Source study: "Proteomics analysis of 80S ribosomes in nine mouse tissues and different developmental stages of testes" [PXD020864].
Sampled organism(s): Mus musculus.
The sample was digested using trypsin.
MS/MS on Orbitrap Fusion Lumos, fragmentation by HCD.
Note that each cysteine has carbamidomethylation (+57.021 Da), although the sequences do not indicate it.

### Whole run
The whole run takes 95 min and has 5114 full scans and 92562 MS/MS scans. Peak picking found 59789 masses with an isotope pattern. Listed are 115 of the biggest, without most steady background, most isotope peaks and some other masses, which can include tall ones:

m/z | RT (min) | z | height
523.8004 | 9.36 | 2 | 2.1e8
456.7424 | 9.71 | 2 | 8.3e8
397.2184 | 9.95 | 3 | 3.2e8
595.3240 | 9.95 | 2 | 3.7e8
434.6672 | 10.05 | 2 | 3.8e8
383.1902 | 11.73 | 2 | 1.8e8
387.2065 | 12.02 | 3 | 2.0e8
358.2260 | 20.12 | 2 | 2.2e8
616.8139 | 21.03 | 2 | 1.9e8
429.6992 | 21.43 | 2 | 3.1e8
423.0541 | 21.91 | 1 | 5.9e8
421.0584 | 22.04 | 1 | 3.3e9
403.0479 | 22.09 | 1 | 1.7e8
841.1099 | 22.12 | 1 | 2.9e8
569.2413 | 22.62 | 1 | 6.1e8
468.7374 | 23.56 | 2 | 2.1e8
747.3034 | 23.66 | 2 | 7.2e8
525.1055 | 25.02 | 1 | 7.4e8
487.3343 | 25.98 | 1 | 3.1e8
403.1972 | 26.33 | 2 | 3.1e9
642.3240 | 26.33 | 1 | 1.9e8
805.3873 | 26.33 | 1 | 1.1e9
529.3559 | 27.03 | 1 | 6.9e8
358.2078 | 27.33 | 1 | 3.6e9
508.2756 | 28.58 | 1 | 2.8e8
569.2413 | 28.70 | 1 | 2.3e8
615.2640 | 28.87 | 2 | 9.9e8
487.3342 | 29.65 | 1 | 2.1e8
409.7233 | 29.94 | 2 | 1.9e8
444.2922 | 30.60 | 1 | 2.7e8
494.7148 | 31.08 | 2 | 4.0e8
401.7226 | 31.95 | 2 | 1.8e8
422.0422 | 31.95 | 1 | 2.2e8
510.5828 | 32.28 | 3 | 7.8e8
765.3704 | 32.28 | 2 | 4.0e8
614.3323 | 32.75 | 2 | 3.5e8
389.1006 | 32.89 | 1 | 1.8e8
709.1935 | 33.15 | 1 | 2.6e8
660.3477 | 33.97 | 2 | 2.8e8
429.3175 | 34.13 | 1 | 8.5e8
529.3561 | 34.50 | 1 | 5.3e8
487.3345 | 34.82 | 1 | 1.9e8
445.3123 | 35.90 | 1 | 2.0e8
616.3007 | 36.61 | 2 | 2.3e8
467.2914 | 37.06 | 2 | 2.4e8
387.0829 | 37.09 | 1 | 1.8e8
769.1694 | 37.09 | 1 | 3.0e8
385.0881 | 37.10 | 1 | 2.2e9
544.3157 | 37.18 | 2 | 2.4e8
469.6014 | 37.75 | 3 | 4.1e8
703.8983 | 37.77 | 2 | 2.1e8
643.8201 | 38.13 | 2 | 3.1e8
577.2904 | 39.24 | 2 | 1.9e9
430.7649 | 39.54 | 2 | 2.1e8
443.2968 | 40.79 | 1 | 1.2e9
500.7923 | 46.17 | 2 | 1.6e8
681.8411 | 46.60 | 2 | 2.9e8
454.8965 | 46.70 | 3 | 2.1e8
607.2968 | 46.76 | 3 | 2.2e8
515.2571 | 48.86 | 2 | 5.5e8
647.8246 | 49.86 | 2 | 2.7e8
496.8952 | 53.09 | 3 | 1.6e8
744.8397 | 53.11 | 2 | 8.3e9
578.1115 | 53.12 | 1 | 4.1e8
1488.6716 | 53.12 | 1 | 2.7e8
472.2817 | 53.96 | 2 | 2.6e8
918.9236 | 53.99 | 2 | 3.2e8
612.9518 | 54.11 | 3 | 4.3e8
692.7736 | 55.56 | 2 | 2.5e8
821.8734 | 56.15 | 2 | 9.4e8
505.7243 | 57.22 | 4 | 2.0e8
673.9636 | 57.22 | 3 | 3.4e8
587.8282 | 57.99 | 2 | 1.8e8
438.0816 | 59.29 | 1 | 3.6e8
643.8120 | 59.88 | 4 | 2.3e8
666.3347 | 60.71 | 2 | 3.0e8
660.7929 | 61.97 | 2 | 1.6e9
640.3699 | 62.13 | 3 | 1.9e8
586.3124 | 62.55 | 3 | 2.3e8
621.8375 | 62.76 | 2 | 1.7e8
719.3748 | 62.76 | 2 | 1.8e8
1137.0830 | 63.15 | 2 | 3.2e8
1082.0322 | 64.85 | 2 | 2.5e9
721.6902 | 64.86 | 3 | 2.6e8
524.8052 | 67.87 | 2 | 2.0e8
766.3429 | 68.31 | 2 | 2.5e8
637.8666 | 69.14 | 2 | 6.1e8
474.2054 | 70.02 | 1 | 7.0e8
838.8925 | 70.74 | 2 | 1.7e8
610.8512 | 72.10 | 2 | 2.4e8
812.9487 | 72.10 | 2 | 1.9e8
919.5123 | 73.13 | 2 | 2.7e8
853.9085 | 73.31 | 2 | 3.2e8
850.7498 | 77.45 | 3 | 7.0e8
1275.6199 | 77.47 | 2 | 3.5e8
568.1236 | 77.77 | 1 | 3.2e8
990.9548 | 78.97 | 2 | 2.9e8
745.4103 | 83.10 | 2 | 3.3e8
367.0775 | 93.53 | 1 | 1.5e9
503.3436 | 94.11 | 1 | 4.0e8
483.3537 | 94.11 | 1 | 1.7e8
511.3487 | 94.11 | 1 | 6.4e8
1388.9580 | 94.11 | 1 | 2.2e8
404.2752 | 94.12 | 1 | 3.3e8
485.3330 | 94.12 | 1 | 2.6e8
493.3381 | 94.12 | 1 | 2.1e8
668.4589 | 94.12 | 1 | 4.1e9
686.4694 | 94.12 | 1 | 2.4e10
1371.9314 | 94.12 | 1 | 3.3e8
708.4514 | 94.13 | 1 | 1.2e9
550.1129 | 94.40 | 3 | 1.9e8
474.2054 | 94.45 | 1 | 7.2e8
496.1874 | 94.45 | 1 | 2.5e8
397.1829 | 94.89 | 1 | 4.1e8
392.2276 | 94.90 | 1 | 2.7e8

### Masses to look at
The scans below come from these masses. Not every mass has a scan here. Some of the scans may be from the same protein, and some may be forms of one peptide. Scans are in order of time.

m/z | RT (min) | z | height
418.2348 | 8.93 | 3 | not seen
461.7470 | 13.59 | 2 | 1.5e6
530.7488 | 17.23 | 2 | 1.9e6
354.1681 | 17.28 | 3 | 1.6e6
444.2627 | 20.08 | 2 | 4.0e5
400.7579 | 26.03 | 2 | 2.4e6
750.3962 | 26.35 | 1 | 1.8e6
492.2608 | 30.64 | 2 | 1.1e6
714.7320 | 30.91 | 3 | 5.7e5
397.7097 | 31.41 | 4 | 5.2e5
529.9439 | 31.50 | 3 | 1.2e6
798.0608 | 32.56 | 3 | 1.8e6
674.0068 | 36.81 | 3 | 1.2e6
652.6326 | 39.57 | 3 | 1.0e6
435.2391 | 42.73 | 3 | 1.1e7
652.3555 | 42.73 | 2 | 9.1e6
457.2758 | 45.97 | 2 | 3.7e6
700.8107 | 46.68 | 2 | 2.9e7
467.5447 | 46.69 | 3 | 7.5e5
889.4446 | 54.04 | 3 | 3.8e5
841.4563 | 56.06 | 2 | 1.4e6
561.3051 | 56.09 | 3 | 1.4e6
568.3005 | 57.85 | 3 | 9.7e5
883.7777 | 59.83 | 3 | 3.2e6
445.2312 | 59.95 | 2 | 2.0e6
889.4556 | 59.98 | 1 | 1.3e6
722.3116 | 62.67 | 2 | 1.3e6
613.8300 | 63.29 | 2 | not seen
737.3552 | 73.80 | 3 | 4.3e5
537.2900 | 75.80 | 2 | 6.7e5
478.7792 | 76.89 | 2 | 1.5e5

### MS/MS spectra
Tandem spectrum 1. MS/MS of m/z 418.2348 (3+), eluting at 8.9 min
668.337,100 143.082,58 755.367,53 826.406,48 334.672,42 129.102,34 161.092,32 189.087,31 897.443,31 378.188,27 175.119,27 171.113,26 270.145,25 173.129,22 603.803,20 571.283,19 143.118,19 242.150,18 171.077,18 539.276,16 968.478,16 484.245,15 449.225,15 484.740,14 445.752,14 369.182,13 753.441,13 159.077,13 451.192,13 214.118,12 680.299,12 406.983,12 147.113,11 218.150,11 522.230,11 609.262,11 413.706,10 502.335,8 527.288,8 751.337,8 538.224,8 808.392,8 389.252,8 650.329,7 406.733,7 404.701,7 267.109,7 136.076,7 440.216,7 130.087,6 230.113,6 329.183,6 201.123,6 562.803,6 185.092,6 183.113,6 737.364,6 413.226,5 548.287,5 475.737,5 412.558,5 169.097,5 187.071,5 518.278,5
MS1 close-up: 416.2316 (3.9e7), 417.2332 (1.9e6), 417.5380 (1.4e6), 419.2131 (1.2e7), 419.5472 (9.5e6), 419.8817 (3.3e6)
Labelled peaks: 175.119 -> y1 +R | 389.252 -> y3 +TI | 502.335 -> y4 +L | 753.441 -> y7 +GGH | 445.752 -> y8²⁺ +H | 527.288 -> y9²⁺ +Y | 562.803 -> y10²⁺ +A | 518.278 -> y9-H2O²⁺ | 183.113 -> b2-NH3 | 539.276 -> b5-H2O | 270.145 -> b5-H2O²⁺ | 412.558 -> prec-NH3³⁺ | 136.076 -> immonium Y
Proposed sequence: KAYHGGHLTIR
Probability correct: 90%
Source protein: Small ribosomal subunit protein bS16m (Mrps16, Q9CPX7)

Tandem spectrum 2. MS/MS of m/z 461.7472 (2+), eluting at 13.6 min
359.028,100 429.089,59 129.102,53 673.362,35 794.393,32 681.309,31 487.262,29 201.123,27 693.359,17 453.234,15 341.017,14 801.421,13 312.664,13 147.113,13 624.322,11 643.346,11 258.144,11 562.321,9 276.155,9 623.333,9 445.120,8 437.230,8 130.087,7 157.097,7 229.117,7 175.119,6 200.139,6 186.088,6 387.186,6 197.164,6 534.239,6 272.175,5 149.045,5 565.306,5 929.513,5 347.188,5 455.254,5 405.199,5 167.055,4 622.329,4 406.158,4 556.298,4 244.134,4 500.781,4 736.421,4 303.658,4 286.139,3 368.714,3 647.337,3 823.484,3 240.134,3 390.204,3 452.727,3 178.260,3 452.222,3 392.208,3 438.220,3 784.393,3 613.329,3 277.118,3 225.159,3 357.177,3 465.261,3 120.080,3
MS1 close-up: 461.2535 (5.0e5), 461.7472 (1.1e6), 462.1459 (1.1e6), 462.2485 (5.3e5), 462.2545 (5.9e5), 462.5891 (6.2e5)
Labelled peaks: 147.113 -> y1 +K | 276.155 -> y2 +E | 405.199 -> y3 +E | 534.239 -> y4 +E | 681.309 -> y5 +F | 794.393 -> y6 +L | 647.337 -> b5 | 129.102 -> y1-H2O | 130.087 -> y1-NH3 | 258.144 -> y2-H2O | 387.186 -> y3-H2O | 225.159 -> b2-NH3 | 453.234 -> prec-NH3²⁺ | 390.204 -> internal LFE | 406.158 -> internal FEE | 120.080 -> immonium F
Proposed sequence: KLFEEEK
Probability correct: 99%
Source protein: Large ribosomal subunit protein bL9m (Mrpl9, Q99N94)

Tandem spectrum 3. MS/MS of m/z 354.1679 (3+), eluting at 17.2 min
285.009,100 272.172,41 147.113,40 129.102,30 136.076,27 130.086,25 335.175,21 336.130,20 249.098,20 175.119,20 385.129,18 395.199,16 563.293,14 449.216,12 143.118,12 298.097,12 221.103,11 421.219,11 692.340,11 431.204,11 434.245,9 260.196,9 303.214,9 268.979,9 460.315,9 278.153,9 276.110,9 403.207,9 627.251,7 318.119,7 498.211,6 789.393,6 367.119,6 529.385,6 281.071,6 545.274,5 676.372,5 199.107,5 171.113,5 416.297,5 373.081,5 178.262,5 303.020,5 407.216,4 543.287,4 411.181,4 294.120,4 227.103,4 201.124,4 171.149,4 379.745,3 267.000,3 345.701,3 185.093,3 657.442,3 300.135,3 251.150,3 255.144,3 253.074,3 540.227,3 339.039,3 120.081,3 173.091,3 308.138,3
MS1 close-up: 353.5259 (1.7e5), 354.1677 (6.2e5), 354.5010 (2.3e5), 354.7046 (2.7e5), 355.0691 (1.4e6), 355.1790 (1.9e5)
Labelled peaks: 147.113 -> y1 +K | 278.153 -> y2 +M | 335.175 -> y3 +G | 434.245 -> y4 +V | 563.293 -> y5 +E | 676.372 -> y6 +L | 407.216 -> y7²⁺ +H | 385.129 -> b3 +SCH | 498.211 -> b4 +L | 627.251 -> b5 +E | 129.102 -> y1-H2O | 130.086 -> y1-NH3 | 545.274 -> y5-H2O | 367.119 -> b3-H2O | 411.181 -> internal CHL | 540.227 -> internal CHLE
Proposed sequence: SCHLEVGMK
Probability correct: 99%
Source protein: Large ribosomal subunit protein bL9m (Mrpl9, Q99N94)

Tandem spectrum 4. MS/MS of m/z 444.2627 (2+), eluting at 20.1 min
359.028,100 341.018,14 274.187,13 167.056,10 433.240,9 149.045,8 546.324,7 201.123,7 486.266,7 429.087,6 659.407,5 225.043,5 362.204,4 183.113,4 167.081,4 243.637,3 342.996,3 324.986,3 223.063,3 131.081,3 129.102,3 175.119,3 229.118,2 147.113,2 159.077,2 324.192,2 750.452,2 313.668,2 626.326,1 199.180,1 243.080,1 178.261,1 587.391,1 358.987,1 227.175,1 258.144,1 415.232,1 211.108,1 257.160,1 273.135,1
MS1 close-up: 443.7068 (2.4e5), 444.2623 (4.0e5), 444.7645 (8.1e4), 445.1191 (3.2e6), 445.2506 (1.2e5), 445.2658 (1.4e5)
Labelled peaks: 147.113 -> y1 +K | 362.204 -> y3 +SQ | 433.240 -> y4 +A | 546.324 -> y5 +L | 659.407 -> y6 +L | 229.118 -> b2 +EV | 129.102 -> y1-H2O | 257.160 -> y2-H2O | 258.144 -> y2-NH3 | 415.232 -> y4-H2O | 211.108 -> b2-H2O | 324.192 -> b3-H2O | 201.123 -> a2
Proposed sequence: EVLLASQK
Probability correct: 99%
Source protein: Small ribosomal subunit protein bS16m (Mrps16, Q9CPX7)

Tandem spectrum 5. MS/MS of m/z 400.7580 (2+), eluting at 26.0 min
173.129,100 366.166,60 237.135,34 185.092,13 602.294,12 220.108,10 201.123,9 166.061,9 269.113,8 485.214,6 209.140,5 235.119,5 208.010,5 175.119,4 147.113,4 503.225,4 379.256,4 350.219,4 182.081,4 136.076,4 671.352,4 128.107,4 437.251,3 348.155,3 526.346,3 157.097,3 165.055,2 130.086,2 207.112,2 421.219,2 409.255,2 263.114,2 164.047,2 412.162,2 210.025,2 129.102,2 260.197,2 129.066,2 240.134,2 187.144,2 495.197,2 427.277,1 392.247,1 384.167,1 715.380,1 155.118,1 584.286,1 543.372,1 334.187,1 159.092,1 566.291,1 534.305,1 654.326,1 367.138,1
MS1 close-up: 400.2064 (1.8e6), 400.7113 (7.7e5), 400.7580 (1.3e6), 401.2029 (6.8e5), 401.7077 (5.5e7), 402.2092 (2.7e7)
Labelled peaks: 175.119 -> y1 +R | 543.372 -> y4 +RVL | 526.346 -> y4-NH3 | 240.134 -> b3-H2O | 392.247 -> prec-NH3²⁺
Proposed sequence: GSLRVLR
Probability correct: 90%
Source protein: Uncharacterized protein (4930577N17Rik, Q9CUF6)

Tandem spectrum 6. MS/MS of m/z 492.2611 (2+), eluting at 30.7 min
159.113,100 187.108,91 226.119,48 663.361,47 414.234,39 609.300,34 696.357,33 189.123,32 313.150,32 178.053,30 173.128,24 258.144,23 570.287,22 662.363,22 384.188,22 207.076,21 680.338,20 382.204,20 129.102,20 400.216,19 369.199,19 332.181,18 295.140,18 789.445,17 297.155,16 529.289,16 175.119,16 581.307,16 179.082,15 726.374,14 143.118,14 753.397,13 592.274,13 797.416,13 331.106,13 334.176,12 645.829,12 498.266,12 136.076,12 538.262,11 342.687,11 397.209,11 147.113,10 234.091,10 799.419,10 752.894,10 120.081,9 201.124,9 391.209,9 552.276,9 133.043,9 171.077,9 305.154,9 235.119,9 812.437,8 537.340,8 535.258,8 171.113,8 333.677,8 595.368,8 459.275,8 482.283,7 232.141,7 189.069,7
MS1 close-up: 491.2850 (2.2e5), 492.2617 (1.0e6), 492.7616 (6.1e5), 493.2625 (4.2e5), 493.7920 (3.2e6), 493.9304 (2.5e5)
Labelled peaks: 189.123 -> y2 +AV | 414.234 -> y4 +PQ | 726.374 -> y7 +PTN | 797.416 -> y8 +A | 187.108 -> b2 +SV | 258.144 -> b3 +A | 570.287 -> b6 +PTN | 171.113 -> y2-H2O | 397.209 -> y4-NH3 | 552.276 -> b6-H2O | 159.113 -> a2 | 295.140 -> internal PTN-H2O | 297.155 -> internal PQA | 313.150 -> internal PTN | 384.188 -> internal APTN | 538.262 -> internal PTNPQ | 609.300 -> internal PTNPQA
Proposed sequence: SVAPTNPQAV
Probability correct: 90%
Source protein: Large ribosomal subunit protein bL9m (Mrpl9, Q99N94)

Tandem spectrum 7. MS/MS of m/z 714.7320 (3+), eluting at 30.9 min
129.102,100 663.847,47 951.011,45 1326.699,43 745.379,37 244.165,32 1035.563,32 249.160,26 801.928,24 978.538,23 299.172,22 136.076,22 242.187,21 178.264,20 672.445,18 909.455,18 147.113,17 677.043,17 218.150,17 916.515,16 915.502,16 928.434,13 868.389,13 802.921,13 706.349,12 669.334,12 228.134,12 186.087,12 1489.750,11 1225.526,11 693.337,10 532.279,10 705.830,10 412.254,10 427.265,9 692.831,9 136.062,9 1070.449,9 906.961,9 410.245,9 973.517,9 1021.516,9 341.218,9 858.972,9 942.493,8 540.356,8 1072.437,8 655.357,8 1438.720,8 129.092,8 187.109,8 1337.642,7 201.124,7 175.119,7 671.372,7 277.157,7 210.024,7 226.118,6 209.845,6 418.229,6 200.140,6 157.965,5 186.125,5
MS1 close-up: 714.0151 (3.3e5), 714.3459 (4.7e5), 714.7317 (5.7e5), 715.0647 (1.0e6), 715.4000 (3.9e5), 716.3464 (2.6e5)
Labelled peaks: 147.113 -> y1 +K | 218.150 -> y2 +A | 418.229 -> y4 +AE | 532.279 -> y5 +N | 669.334 -> y6 +H | 978.538 -> y9 +PVI | 1035.563 -> y10 +G | 1326.699 -> y13 +PGH | 663.847 -> y13²⁺ | 1489.750 -> y14 +Y | 745.379 -> y14²⁺ | 801.928 -> y15²⁺ +I | 915.502 -> y17²⁺ +NI | 951.011 -> y18²⁺ +A | 677.043 -> y19³⁺ +K | 242.187 -> b2 +IK | 427.265 -> b4 +AN | 540.356 -> b5 +I | 129.102 -> y1-H2O | 200.140 -> y2-H2O | 201.124 -> y2-NH3 | 906.961 -> y17-NH3²⁺ | 942.493 -> y18-NH3²⁺ | 410.245 -> b4-NH3 | 186.087 -> internal AN | 228.134 -> internal NI | 249.160 -> internal IY-CO | 277.157 -> internal IY | 299.172 -> internal ANI | 341.218 -> internal NII | 412.254 -> internal ANII | 136.076 -> immonium Y
Proposed sequence: IKANIIYPGHGPVIHNAEAK
Probability correct: 99%
Source protein: Endoribonuclease LACTB2 (Lactb2, Q99KR3)

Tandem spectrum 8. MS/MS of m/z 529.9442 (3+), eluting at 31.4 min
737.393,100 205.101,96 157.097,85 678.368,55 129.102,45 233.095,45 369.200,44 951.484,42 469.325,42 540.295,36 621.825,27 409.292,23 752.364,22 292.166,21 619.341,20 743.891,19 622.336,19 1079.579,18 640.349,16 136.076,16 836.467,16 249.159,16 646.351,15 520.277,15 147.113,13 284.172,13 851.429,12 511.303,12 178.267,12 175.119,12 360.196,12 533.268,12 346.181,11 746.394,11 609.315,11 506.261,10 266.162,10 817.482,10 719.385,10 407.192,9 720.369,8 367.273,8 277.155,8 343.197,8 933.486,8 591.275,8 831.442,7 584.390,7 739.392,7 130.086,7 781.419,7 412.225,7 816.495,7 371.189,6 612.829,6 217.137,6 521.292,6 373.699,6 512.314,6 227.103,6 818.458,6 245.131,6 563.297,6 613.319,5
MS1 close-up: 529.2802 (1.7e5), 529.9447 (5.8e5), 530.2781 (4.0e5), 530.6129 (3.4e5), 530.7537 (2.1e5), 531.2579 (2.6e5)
Labelled peaks: 147.113 -> y1 +K | 284.172 -> y2 +H | 511.303 -> y4 +NL | 640.349 -> y5 +E | 737.393 -> y6 +P | 369.200 -> y6²⁺ | 836.467 -> y7 +V | 951.484 -> y8 +D | 1079.579 -> y9 +K | 540.295 -> y9²⁺ | 621.825 -> y10²⁺ +Y | 678.368 -> y11²⁺ +I | 743.891 -> y12²⁺ +M | 233.095 -> b2 +TM | 346.181 -> b3 +I | 752.364 -> b6 +YKD | 851.429 -> b7 +V | 129.102 -> y1-H2O | 130.086 -> y1-NH3 | 266.162 -> y2-H2O | 622.336 -> y5-H2O | 719.385 -> y6-H2O | 720.369 -> y6-NH3 | 360.196 -> y6-H2O²⁺ | 818.458 -> y7-H2O | 933.486 -> y8-H2O | 612.829 -> y10-H2O²⁺ | 613.319 -> y10-NH3²⁺ | 205.101 -> a2 | 217.137 -> internal MI-CO | 227.103 -> internal PE | 245.131 -> internal MI | 249.159 -> internal IY-CO | 277.155 -> internal IY | 292.166 -> internal YK | 343.197 -> internal KDV | 407.192 -> internal YKD | 506.261 -> internal YKDV | 520.277 -> internal IYKD | 136.076 -> immonium Y
Proposed sequence: TMIYKDVPENLHK
Probability correct: 99%
Source protein: Endoribonuclease LACTB2 (Lactb2, Q99KR3)

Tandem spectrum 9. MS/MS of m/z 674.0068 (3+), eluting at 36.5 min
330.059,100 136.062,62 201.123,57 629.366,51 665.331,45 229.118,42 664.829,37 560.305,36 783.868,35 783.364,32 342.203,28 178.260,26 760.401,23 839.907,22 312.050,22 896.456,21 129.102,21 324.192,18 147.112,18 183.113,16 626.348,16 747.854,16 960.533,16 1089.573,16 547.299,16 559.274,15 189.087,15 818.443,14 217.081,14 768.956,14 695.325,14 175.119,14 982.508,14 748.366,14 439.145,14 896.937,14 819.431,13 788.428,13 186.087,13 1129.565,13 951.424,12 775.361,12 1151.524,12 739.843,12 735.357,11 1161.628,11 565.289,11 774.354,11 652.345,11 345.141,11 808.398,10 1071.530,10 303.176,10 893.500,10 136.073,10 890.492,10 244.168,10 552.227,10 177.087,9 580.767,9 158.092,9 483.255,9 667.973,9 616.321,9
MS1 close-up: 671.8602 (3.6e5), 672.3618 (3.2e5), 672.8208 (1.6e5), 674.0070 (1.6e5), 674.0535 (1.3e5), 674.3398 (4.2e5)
Labelled peaks: 177.087 -> y2 +AS | 735.357 -> y7 | 951.424 -> y9 +SE | 1151.524 -> y11 +AE | 747.854 -> y14²⁺ +SQK | 783.364 -> y15²⁺ +A | 839.907 -> y16²⁺ +L | 896.456 -> y17²⁺ +L | 229.118 -> b2 +EV | 342.203 -> b3 +L | 695.325 -> y13-H2O²⁺ | 774.354 -> y15-H2O²⁺ | 324.192 -> b3-H2O | 201.123 -> a2 | 783.868 -> y15²⁺ iso1
Proposed sequence: EVLLASQKAESEAKETEAS
Probability correct: 90%
Source protein: Small ribosomal subunit protein bS16m (Mrps16, Q9CPX7)

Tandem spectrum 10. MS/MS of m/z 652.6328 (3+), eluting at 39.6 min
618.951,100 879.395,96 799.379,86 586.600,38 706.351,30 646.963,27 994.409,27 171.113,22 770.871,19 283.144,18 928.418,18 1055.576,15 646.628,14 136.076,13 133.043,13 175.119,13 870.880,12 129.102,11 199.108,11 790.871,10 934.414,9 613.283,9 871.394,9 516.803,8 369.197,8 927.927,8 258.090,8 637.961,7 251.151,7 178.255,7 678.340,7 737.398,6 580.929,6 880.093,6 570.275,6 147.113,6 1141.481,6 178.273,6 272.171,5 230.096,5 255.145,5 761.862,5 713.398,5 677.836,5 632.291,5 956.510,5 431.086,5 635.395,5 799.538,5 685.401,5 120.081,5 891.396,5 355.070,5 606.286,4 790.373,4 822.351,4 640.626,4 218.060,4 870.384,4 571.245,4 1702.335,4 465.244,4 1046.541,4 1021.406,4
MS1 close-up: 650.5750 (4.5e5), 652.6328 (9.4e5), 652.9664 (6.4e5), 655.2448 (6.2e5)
Labelled peaks: 175.119 -> y1 +R | 737.398 -> y5 | 369.197 -> y5²⁺ | 570.275 -> y8²⁺ +TWD | 677.836 -> y10²⁺ +SK | 706.351 -> y11²⁺ +G | 770.871 -> y12²⁺ +E | 799.379 -> y13²⁺ +G | 879.395 -> y14²⁺ +C | 586.600 -> y14³⁺ | 927.927 -> y15²⁺ +P | 618.951 -> y15³⁺ | 199.108 -> b2 +TP | 891.396 -> b15²⁺ | 761.862 -> y12-H2O²⁺ | 790.373 -> y13-H2O²⁺ | 790.871 -> y13-NH3²⁺ | 870.384 -> y14-H2O²⁺ | 870.880 -> y14-NH3²⁺ | 171.113 -> a2 | 646.628 -> prec-H2O³⁺ | 646.963 -> prec-NH3³⁺ | 218.060 -> internal CG | 230.096 -> internal PC-CO | 258.090 -> internal PC | 120.081 -> immonium F | 133.043 -> immonium C(cam) | 678.340 -> y10²⁺ iso1
Proposed sequence: TPCGEGSKTWDRFQMR
Probability correct: 99%
Source protein: Small ribosomal subunit protein uS10 (Rps20, P60867)

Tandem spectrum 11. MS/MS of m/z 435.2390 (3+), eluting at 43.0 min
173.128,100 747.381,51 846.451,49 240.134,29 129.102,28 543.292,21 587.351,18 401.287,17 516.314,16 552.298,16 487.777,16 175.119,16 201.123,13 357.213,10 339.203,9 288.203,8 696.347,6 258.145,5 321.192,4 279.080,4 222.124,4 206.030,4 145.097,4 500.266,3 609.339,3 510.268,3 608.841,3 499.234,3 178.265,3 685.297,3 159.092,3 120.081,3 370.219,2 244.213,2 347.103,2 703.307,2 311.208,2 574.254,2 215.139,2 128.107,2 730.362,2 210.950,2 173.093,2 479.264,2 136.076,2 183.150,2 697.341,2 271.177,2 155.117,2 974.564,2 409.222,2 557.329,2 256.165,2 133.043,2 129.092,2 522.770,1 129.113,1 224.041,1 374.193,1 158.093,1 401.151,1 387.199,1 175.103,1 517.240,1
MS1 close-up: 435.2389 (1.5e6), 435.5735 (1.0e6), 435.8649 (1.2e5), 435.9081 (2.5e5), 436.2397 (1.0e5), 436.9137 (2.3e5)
Labelled peaks: 175.119 -> y1 +R | 288.203 -> y2 +I | 401.287 -> y3 +L | 516.314 -> y4 +D | 587.351 -> y5 +A | 747.381 -> y6 +C | 374.193 -> y6²⁺ | 846.451 -> y7 +V | 487.777 -> y8²⁺ +K | 552.298 -> y9²⁺ +E | 608.841 -> y10²⁺ +L | 201.123 -> b2 +SL | 557.329 -> b5 +EKV | 158.093 -> y1-NH3 | 271.177 -> y2-NH3 | 730.362 -> y6-NH3 | 479.264 -> y8-NH3²⁺ | 543.292 -> y9-H2O²⁺ | 173.128 -> a2 | 240.134 -> internal EK-H2O | 258.145 -> internal EK | 339.203 -> internal EKV-H2O | 347.103 -> internal CAD | 357.213 -> internal EKV | 517.240 -> internal EKVC | 129.113 -> immonium R | 133.043 -> immonium C(cam) | 609.339 -> y10²⁺ iso1
Proposed sequence: SLEKVCADLIR
Probability correct: 99%
Source protein: Small ribosomal subunit protein uS10 (Rps20, P60867)

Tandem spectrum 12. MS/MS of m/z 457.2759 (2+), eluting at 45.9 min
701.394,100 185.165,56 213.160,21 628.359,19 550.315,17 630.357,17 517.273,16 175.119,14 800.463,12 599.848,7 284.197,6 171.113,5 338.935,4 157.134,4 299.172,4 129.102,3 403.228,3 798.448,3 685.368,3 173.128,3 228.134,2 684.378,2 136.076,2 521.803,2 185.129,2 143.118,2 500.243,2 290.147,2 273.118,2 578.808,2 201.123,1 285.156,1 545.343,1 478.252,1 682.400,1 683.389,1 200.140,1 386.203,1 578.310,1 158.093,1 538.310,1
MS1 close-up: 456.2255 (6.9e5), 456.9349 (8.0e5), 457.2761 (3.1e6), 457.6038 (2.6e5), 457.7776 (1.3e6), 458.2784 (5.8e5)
Labelled peaks: 175.119 -> y1 +R | 290.147 -> y2 +D | 403.228 -> y3 +L | 517.273 -> y4 +N | 630.357 -> y5 +L | 701.394 -> y6 +A | 800.463 -> y7 +V | 213.160 -> b2 +LV | 284.197 -> b3 +A | 158.093 -> y1-NH3 | 273.118 -> y2-NH3 | 386.203 -> y3-NH3 | 500.243 -> y4-NH3 | 683.389 -> y6-H2O | 185.165 -> a2 | 143.118 -> internal VA-CO | 157.134 -> internal AL-CO | 171.113 -> internal VA | 185.129 -> internal AL | 200.140 -> internal LN-CO | 228.134 -> internal LN | 299.172 -> internal ALN
Proposed sequence: LVALNLDR
Probability correct: 99%
Source protein: Small ribosomal subunit protein bS16m (Mrps16, Q9CPX7)

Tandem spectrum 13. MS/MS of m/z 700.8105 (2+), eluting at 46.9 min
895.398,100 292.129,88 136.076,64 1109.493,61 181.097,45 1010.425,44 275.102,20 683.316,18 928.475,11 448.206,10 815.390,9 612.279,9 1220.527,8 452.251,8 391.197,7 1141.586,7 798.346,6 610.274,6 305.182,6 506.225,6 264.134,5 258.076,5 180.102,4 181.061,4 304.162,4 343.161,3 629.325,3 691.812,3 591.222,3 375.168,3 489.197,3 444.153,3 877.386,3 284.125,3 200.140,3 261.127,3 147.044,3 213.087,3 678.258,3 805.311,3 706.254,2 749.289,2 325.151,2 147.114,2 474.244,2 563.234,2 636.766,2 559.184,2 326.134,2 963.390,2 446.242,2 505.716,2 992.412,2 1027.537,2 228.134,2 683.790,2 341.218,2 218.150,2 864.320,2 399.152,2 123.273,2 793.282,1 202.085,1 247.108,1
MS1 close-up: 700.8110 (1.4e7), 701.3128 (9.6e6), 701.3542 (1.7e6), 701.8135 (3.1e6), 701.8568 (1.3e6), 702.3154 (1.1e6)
Labelled peaks: 147.114 -> y1 +K | 218.150 -> y2 +A | 305.182 -> y3 +S | 452.251 -> y4 +F | 612.279 -> y5 +C | 683.316 -> y6 +A | 798.346 -> y7 +D | 895.398 -> y8 +P | 448.206 -> y8²⁺ | 1010.425 -> y9 +D | 505.716 -> y9²⁺ | 1109.493 -> y10 +V | 292.129 -> b2 +YQ | 391.197 -> b3 +V | 506.225 -> b4 +D | 200.140 -> y2-H2O | 877.386 -> y8-H2O | 992.412 -> y9-H2O | 1220.527 -> y11-NH3 | 610.274 -> y11-H2O²⁺ | 275.102 -> b2-NH3 | 489.197 -> b4-NH3 | 264.134 -> a2 | 691.812 -> prec-H2O²⁺ | 213.087 -> internal DP | 228.134 -> internal QV | 284.125 -> internal PDA | 343.161 -> internal QVD | 399.152 -> internal DPDA | 444.153 -> internal PDAC | 591.222 -> internal PDACF | 678.258 -> internal PDACFS | 136.076 -> immonium Y
Proposed sequence: YQVDPDACFSAK
Probability correct: 99%
Source protein: Non-selective voltage-gated ion channel VDAC1 (Vdac1, Q60932)
Probable second peptide in the scan: IM(+15.99)NVIGEPIDER/2 at m/z 701.35, with 261.127 -> b2 | 304.162 -> y2 | 375.168 -> b3 | 629.325 -> y5 | 815.390 -> y7 | 928.475 -> y8 | 1027.537 -> y9 | 1141.586 -> y10

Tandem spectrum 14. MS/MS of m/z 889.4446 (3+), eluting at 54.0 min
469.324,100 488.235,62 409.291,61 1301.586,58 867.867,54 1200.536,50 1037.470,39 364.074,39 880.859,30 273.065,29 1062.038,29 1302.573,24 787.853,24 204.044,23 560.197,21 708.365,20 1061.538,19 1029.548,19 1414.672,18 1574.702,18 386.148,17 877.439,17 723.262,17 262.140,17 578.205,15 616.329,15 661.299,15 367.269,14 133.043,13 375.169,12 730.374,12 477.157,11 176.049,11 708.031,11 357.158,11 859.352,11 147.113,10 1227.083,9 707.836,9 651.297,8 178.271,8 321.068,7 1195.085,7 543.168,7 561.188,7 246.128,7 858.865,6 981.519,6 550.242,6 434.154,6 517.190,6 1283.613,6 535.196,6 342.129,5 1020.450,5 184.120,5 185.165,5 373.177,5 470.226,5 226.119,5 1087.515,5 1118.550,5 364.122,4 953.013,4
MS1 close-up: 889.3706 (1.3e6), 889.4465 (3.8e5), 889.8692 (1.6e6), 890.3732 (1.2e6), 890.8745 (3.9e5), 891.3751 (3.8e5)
Labelled peaks: 1061.538 -> y20²⁺ | 1118.550 -> y21²⁺ +N | 1227.083 -> y23²⁺ +GC | 1283.613 -> y24²⁺ +L | 1195.085 -> y23-CH4SO²⁺ | 185.165 -> a2 | 133.043 -> immonium C(cam) | 1062.038 -> y20²⁺ iso1
Proposed sequence: VLGCNPGPM(+15.99)TLQGTNTYLVGTGSRR as its M+1 isotope
Probability correct: 55%
Alternatives: VLGCNP(+15.99)GPMTLQGTNTYLVGTGSRR as its M+1 isotope 5%; something unlisted 40%
Positional isomers that this scan does not fully resolve.
Source protein: Endoribonuclease LACTB2 (Lactb2, Q99KR3), if the peptide is right

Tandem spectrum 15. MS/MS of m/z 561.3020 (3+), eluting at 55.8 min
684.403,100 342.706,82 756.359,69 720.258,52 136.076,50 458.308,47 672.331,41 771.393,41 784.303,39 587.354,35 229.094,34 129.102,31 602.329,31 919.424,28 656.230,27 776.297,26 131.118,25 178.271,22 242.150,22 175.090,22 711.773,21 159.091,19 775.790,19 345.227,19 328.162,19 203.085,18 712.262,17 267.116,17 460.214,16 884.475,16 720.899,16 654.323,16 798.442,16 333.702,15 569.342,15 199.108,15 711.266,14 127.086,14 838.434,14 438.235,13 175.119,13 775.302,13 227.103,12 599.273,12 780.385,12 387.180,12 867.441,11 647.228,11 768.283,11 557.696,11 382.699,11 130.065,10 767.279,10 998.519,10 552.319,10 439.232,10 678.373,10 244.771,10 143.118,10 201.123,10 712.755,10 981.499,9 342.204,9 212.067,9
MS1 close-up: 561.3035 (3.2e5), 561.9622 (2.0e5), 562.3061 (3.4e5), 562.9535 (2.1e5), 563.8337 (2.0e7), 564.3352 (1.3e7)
Labelled peaks: 175.119 -> y1 +R | 345.227 -> y3 +VA | 458.308 -> y4 +I | 587.354 -> y5 +E | 684.403 -> y6 +P | 342.706 -> y6²⁺ | 798.442 -> y7 +N | 229.094 -> b2 +NN | 328.162 -> b3 +V | 771.393 -> b6 +KWE | 884.475 -> b7 +L | 998.519 -> b8 +N | 569.342 -> y5-H2O | 333.702 -> y6-H2O²⁺ | 212.067 -> b2-NH3 | 439.232 -> b4-NH3 | 867.441 -> b7-NH3 | 342.204 -> internal EIV | 159.091 -> immonium W
Proposed sequence: NNVKWELNPEIVAR
Probability correct: 99%
Source protein: Large ribosomal subunit protein bL9m (Mrpl9, Q99N94)

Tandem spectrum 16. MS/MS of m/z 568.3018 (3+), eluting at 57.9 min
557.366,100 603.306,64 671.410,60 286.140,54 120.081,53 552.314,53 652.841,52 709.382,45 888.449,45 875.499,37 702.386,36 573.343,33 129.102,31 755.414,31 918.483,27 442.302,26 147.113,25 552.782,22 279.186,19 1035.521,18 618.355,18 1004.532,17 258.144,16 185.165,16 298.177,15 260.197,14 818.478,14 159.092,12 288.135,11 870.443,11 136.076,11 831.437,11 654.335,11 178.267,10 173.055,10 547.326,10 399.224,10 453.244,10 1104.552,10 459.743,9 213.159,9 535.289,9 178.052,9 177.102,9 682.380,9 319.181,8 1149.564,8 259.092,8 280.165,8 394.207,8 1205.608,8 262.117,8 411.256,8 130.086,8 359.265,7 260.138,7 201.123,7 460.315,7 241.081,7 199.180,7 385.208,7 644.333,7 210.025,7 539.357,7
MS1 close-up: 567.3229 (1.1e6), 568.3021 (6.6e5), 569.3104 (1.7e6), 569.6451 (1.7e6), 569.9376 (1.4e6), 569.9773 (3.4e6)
Labelled peaks: 147.113 -> y1 +K | 618.355 -> y6 | 755.414 -> y7 +H | 918.483 -> y8 +Y | 459.743 -> y8²⁺ | 1104.552 -> y9 +W | 552.782 -> y9²⁺ | 1205.608 -> y10 +T | 603.306 -> y10²⁺ | 652.841 -> y11²⁺ +V | 709.382 -> y12²⁺ +L | 173.055 -> b2 +DG | 286.140 -> b3 +L | 399.224 -> b4 +L | 129.102 -> y1-H2O | 130.086 -> y1-NH3 | 644.333 -> y11-NH3²⁺ | 258.144 -> a3 | 136.076 -> immonium Y | 159.092 -> immonium W
Proposed sequence: DGLLVTWYHAANSKK
Probability correct: 99%
Source protein: Protein FAM151A (Fam151a, Q8QZW3)

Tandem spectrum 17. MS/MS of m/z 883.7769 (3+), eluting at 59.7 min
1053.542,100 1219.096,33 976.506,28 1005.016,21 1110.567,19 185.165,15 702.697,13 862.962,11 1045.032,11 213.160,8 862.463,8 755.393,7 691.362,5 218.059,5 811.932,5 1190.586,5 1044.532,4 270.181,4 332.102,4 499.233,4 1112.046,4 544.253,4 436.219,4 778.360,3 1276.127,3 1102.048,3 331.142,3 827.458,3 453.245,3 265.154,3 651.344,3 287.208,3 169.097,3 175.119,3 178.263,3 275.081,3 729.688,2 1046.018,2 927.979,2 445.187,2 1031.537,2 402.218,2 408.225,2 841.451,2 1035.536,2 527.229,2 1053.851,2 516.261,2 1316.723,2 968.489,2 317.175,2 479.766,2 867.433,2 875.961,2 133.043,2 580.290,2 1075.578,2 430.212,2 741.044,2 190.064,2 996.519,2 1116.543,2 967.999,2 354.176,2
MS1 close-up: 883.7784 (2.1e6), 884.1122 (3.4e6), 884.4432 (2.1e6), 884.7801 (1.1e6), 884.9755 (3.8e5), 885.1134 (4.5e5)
Labelled peaks: 175.119 -> y1 +R | 317.175 -> y6²⁺ | 691.362 -> y13²⁺ | 755.393 -> y14²⁺ +Q | 811.932 -> y15²⁺ +L | 862.463 -> y16²⁺ +T | 927.979 -> y17²⁺ +M | 976.506 -> y18²⁺ +P | 1005.016 -> y19²⁺ +G | 1053.542 -> y20²⁺ +P | 1110.567 -> y21²⁺ +N | 1190.586 -> y22²⁺ +C | 1219.096 -> y23²⁺ +G | 213.160 -> b2 +VL | 270.181 -> b3 +G | 430.212 -> b4 +C | 544.253 -> b5 +N | 967.999 -> y18-NH3²⁺ | 1044.532 -> y20-H2O²⁺ | 1045.032 -> y20-NH3²⁺ | 1102.048 -> y21-NH3²⁺ | 527.229 -> b5-NH3 | 778.360 -> b8-NH3 | 185.165 -> a2 | 402.218 -> a4 | 516.261 -> a5 | 190.064 -> internal GC-CO | 218.059 -> internal GC | 275.081 -> internal CN | 331.142 -> internal LGC | 332.102 -> internal GCN | 445.187 -> internal LGCN | 133.043 -> immonium C(cam) | 862.962 -> y16²⁺ iso1
Proposed sequence: VLGCNPGPMTLQGTNTYLVGTGSRR
Probability correct: 99%
Source protein: Endoribonuclease LACTB2 (Lactb2, Q99KR3)

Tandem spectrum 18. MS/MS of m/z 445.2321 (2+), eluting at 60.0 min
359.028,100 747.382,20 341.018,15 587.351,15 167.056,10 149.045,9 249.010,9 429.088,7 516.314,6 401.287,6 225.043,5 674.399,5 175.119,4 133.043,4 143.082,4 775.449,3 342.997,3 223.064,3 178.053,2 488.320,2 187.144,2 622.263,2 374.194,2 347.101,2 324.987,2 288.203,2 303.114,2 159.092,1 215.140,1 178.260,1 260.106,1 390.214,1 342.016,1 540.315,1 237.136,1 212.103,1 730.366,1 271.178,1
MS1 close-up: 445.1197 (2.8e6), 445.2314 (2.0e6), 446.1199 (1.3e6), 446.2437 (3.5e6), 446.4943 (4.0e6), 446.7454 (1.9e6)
Relative to scan 11, the neutral mass is about 414.25 Da lighter. Recurring here: that scan's y1, y2, y3, y4, y5, y6 and y6²⁺. Moved by the same mass: that scan's b5 to 143.082 (b1 here).
Labelled peaks: 175.119 -> y1 +R | 288.203 -> y2 +I | 401.287 -> y3 +L | 516.314 -> y4 +D | 587.351 -> y5 +A | 747.382 -> y6 +C | 374.194 -> y6²⁺ | 143.082 -> b1 +(+43.01)-V | 303.114 -> b2 +C | 271.178 -> y2-NH3 | 347.101 -> internal CAD | 133.043 -> immonium C(cam)
Proposed sequence: (+43.01)-VCADLIR
Probability correct: 85%
Alternatives: something unlisted 15%
Source protein: Small ribosomal subunit protein uS10 (Rps20, P60867)

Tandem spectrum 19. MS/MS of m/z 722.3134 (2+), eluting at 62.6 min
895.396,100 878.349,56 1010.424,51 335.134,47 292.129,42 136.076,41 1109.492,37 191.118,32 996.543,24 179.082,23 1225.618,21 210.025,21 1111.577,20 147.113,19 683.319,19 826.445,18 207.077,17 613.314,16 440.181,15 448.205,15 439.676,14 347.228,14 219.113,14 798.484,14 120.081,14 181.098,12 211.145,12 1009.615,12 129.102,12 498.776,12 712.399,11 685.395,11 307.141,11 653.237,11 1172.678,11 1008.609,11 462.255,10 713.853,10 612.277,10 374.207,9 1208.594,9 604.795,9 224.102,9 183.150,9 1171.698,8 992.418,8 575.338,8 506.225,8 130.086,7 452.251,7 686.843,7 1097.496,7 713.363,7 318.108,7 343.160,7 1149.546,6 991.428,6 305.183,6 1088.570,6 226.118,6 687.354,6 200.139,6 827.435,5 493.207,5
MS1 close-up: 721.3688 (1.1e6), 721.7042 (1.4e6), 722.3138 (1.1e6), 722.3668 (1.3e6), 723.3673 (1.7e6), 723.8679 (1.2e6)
Compared with scan 13, the neutral mass is about 43.01 Da heavier. Shared peaks include scan 13's y3, y4, y5, y6, y8, y8²⁺, y9 and y10. Shifted by that mass: that scan's b2 to 335.134.
Labelled peaks: 147.113 -> y1 +K | 305.183 -> y3 +SA | 452.251 -> y4 +F | 612.277 -> y5 +C | 683.319 -> y6 +A | 895.396 -> y8 +PD | 448.205 -> y8²⁺ | 1010.424 -> y9 +D | 1109.492 -> y10 +V | 207.077 -> b1 +(+43.01)-Y | 335.134 -> b2 +Q | 129.102 -> y1-H2O | 130.086 -> y1-NH3 | 200.139 -> y2-H2O | 992.418 -> y9-H2O | 318.108 -> b2-NH3 | 179.082 -> a1 | 307.141 -> a2 | 343.160 -> internal QVD | 120.081 -> immonium F | 136.076 -> immonium Y
Proposed sequence: (+43.01)-YQVDPDACFSAK
Probability correct: 85%
Alternatives: something unlisted 15%
Source protein: Non-selective voltage-gated ion channel VDAC1 (Vdac1, Q60932)

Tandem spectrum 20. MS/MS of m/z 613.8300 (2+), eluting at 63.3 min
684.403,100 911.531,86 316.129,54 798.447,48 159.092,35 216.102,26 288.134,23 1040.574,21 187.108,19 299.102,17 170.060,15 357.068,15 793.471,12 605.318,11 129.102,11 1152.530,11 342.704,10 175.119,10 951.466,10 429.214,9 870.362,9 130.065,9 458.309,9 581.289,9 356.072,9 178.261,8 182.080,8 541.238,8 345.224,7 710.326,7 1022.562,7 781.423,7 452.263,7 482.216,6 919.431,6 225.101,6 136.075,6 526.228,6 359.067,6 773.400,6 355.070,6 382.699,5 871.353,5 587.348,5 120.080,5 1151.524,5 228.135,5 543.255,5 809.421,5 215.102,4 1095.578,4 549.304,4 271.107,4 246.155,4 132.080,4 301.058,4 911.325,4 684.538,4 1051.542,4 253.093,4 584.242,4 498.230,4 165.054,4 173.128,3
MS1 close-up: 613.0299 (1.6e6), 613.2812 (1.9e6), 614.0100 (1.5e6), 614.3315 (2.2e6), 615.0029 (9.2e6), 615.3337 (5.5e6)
Compared with scan 15, this peptide measures about 455.24 Da lighter. The peaks in common include that scan's y1, y3, y4, y5, y6, y6²⁺ and y7.
Labelled peaks: 175.119 -> y1 +R | 246.155 -> y2 +A | 345.224 -> y3 +V | 458.309 -> y4 +I | 587.348 -> y5 +E | 684.403 -> y6 +P | 342.704 -> y6²⁺ | 798.447 -> y7 +N | 911.531 -> y8 +L | 1040.574 -> y9 +E | 316.129 -> b2 +WE | 429.214 -> b3 +L | 543.255 -> b4 +N | 781.423 -> y7-NH3 | 1022.562 -> y9-H2O | 526.228 -> b4-NH3 | 288.134 -> a2 | 605.318 -> prec-NH3²⁺ | 228.135 -> internal LN | 159.092 -> immonium W
Proposed sequence: WELNPEIVAR
Probability correct: 99%
Source protein: Large ribosomal subunit protein bL9m (Mrpl9, Q99N94)
Probable second peptide in the scan: DVIEKTPALCEVFCR/3 at m/z 612.97, with 215.102 -> b2 | 482.216 -> y3 | 581.289 -> y4 | 710.326 -> y5 | 870.362 -> y6

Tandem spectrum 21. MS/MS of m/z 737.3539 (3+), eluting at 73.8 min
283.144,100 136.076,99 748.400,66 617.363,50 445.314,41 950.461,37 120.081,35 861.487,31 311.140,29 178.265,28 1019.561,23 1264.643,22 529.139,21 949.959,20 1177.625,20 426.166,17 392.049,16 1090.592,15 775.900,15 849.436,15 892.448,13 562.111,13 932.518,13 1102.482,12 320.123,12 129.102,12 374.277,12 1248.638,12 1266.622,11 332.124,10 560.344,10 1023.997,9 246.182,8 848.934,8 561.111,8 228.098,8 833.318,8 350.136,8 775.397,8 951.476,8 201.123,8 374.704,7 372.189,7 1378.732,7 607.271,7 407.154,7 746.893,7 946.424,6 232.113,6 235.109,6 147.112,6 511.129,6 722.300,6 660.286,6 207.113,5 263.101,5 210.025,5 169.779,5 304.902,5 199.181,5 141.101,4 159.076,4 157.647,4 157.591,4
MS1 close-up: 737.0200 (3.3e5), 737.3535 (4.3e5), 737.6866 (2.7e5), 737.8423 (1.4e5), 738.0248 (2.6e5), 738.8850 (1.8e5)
Labelled peaks: none
Proposed sequence: unidentified

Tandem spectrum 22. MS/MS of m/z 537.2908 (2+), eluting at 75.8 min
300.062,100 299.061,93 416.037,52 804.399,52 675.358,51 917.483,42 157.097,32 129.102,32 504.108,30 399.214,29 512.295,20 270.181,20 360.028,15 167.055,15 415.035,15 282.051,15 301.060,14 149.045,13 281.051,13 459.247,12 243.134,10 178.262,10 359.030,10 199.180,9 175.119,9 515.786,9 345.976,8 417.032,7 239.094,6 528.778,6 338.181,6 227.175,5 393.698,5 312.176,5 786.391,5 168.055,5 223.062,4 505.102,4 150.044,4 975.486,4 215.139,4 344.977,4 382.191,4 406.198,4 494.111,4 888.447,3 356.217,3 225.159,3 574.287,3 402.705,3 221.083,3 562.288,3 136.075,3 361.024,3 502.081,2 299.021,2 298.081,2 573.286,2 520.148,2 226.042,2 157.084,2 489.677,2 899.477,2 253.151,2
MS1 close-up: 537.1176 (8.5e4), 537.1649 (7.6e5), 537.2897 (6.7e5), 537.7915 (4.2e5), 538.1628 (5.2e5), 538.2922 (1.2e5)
Labelled peaks: 175.119 -> y1 +R | 312.176 -> y2 +H | 399.214 -> y3 +S | 512.295 -> y4 +I | 338.181 -> y5²⁺ +Y | 804.399 -> y6 +E | 402.705 -> y6²⁺ | 917.483 -> y7 +L | 459.247 -> y7²⁺ | 157.097 -> b1 +(+43.01)-I | 270.181 -> b2 +L | 562.288 -> b4 +EY | 786.391 -> y6-H2O | 393.698 -> y6-H2O²⁺ | 129.102 -> a1 | 528.778 -> prec-NH3²⁺ | 406.198 -> internal LEY | 136.075 -> immonium Y
Proposed sequence: (+43.01)-ILEYISHR
Probability correct: 80%
Alternatives: something unlisted 20%
Source protein: Endoribonuclease LACTB2 (Lactb2, Q99KR3), if the peptide is right

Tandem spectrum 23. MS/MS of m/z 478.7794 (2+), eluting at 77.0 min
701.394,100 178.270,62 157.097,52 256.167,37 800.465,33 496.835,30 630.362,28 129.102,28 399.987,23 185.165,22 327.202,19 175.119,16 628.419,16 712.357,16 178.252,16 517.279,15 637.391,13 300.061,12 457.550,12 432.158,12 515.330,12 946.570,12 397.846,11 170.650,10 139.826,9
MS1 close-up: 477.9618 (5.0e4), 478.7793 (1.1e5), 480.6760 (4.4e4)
Compared with scan 12, this peptide measures about 43.01 Da heavier. Shared peaks include that scan's y1, y4, y5, y6 and y7. Shifted by that mass: scan 12's b2 to 256.167, b3 to 327.202.
Labelled peaks: 175.119 -> y1 +R | 517.279 -> y4 +NLD | 630.362 -> y5 +L | 701.394 -> y6 +A | 800.465 -> y7 +V | 157.097 -> b1 +(+43.01)-L | 256.167 -> b2 +V | 327.202 -> b3 +A | 129.102 -> a1
Proposed sequence: (+43.01)-LVALNLDR
Probability correct: 90%
Source protein: Small ribosomal subunit protein bS16m (Mrps16, Q9CPX7)

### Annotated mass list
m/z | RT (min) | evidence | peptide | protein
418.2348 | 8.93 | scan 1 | KAYHGGHLTIR | Mrps16
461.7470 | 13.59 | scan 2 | KLFEEEK | Mrpl9
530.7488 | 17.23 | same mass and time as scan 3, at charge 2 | SCHLEVGMK | Mrpl9
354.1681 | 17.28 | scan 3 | SCHLEVGMK | Mrpl9
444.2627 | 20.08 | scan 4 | EVLLASQK | Mrps16
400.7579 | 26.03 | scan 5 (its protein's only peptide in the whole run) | GSLRVLR | Uncharacterized protein (Q9CUF6) (rests on one peptide)
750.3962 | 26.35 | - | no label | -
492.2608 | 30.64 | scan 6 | SVAPTNPQAV | Mrpl9
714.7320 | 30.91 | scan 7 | IKANIIYPGHGPVIHNAEAK | Lactb2
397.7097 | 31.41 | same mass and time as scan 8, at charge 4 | TMIYKDVPENLHK | Lactb2
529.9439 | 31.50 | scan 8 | TMIYKDVPENLHK | Lactb2
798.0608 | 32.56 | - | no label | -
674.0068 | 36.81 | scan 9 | EVLLASQKAESEAKETEAS | Mrps16
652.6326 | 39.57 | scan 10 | TPCGEGSKTWDRFQMR | Rps20
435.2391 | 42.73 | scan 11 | SLEKVCADLIR | Rps20
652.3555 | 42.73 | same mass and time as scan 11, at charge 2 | SLEKVCADLIR | Rps20
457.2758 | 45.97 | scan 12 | LVALNLDR | Mrps16
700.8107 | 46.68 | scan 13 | YQVDPDACFSAK | Vdac1
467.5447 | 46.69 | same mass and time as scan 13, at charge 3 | YQVDPDACFSAK | Vdac1
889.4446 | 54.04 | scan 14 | VLGCNPGPM(+15.99)TLQGTNTYLVGTGSRR as its M+1 isotope (uncertain) | Lactb2, if the peptide is right
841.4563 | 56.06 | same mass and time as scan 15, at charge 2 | NNVKWELNPEIVAR | Mrpl9
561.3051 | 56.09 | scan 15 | NNVKWELNPEIVAR | Mrpl9
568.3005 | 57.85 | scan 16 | DGLLVTWYHAANSKK | Fam151a
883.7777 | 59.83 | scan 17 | VLGCNPGPMTLQGTNTYLVGTGSRR | Lactb2
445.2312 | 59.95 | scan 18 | (+43.01)-VCADLIR | Rps20
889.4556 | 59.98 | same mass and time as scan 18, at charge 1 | (+43.01)-VCADLIR | Rps20
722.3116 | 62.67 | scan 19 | (+43.01)-YQVDPDACFSAK | Vdac1
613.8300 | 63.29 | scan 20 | WELNPEIVAR | Mrpl9
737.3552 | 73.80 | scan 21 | no label | -
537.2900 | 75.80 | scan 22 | (+43.01)-ILEYISHR (uncertain) | Lactb2, if the peptide is right
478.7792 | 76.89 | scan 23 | (+43.01)-LVALNLDR | Mrps16

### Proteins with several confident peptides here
- Scans 1, 4, 9, 12 and 23: 4 peptides of Small ribosomal subunit protein bS16m (Mrps16, Q9CPX7). These scans cover residues 10-20, 65-72 and 117-135 of its 135 residues.
- Scans 2, 3, 6, 15 and 20: 5 peptides of Large ribosomal subunit protein bL9m (Mrpl9, Q99N94). These scans cover residues 135-141, 166-188 and 256-265 of its 265 residues.
- Scans 7, 8 and 17: 3 peptides of Endoribonuclease LACTB2 (Lactb2, Q99KR3). These scans cover residues 18-42, 190-209 and 243-255 of its 288 residues. Scans 14 and 22 may belong here too.
- Scans 10, 11 and 18: 3 peptides of Small ribosomal subunit protein uS10 (Rps20, P60867). These scans cover residues 31-41 and 68-83 of its 119 residues.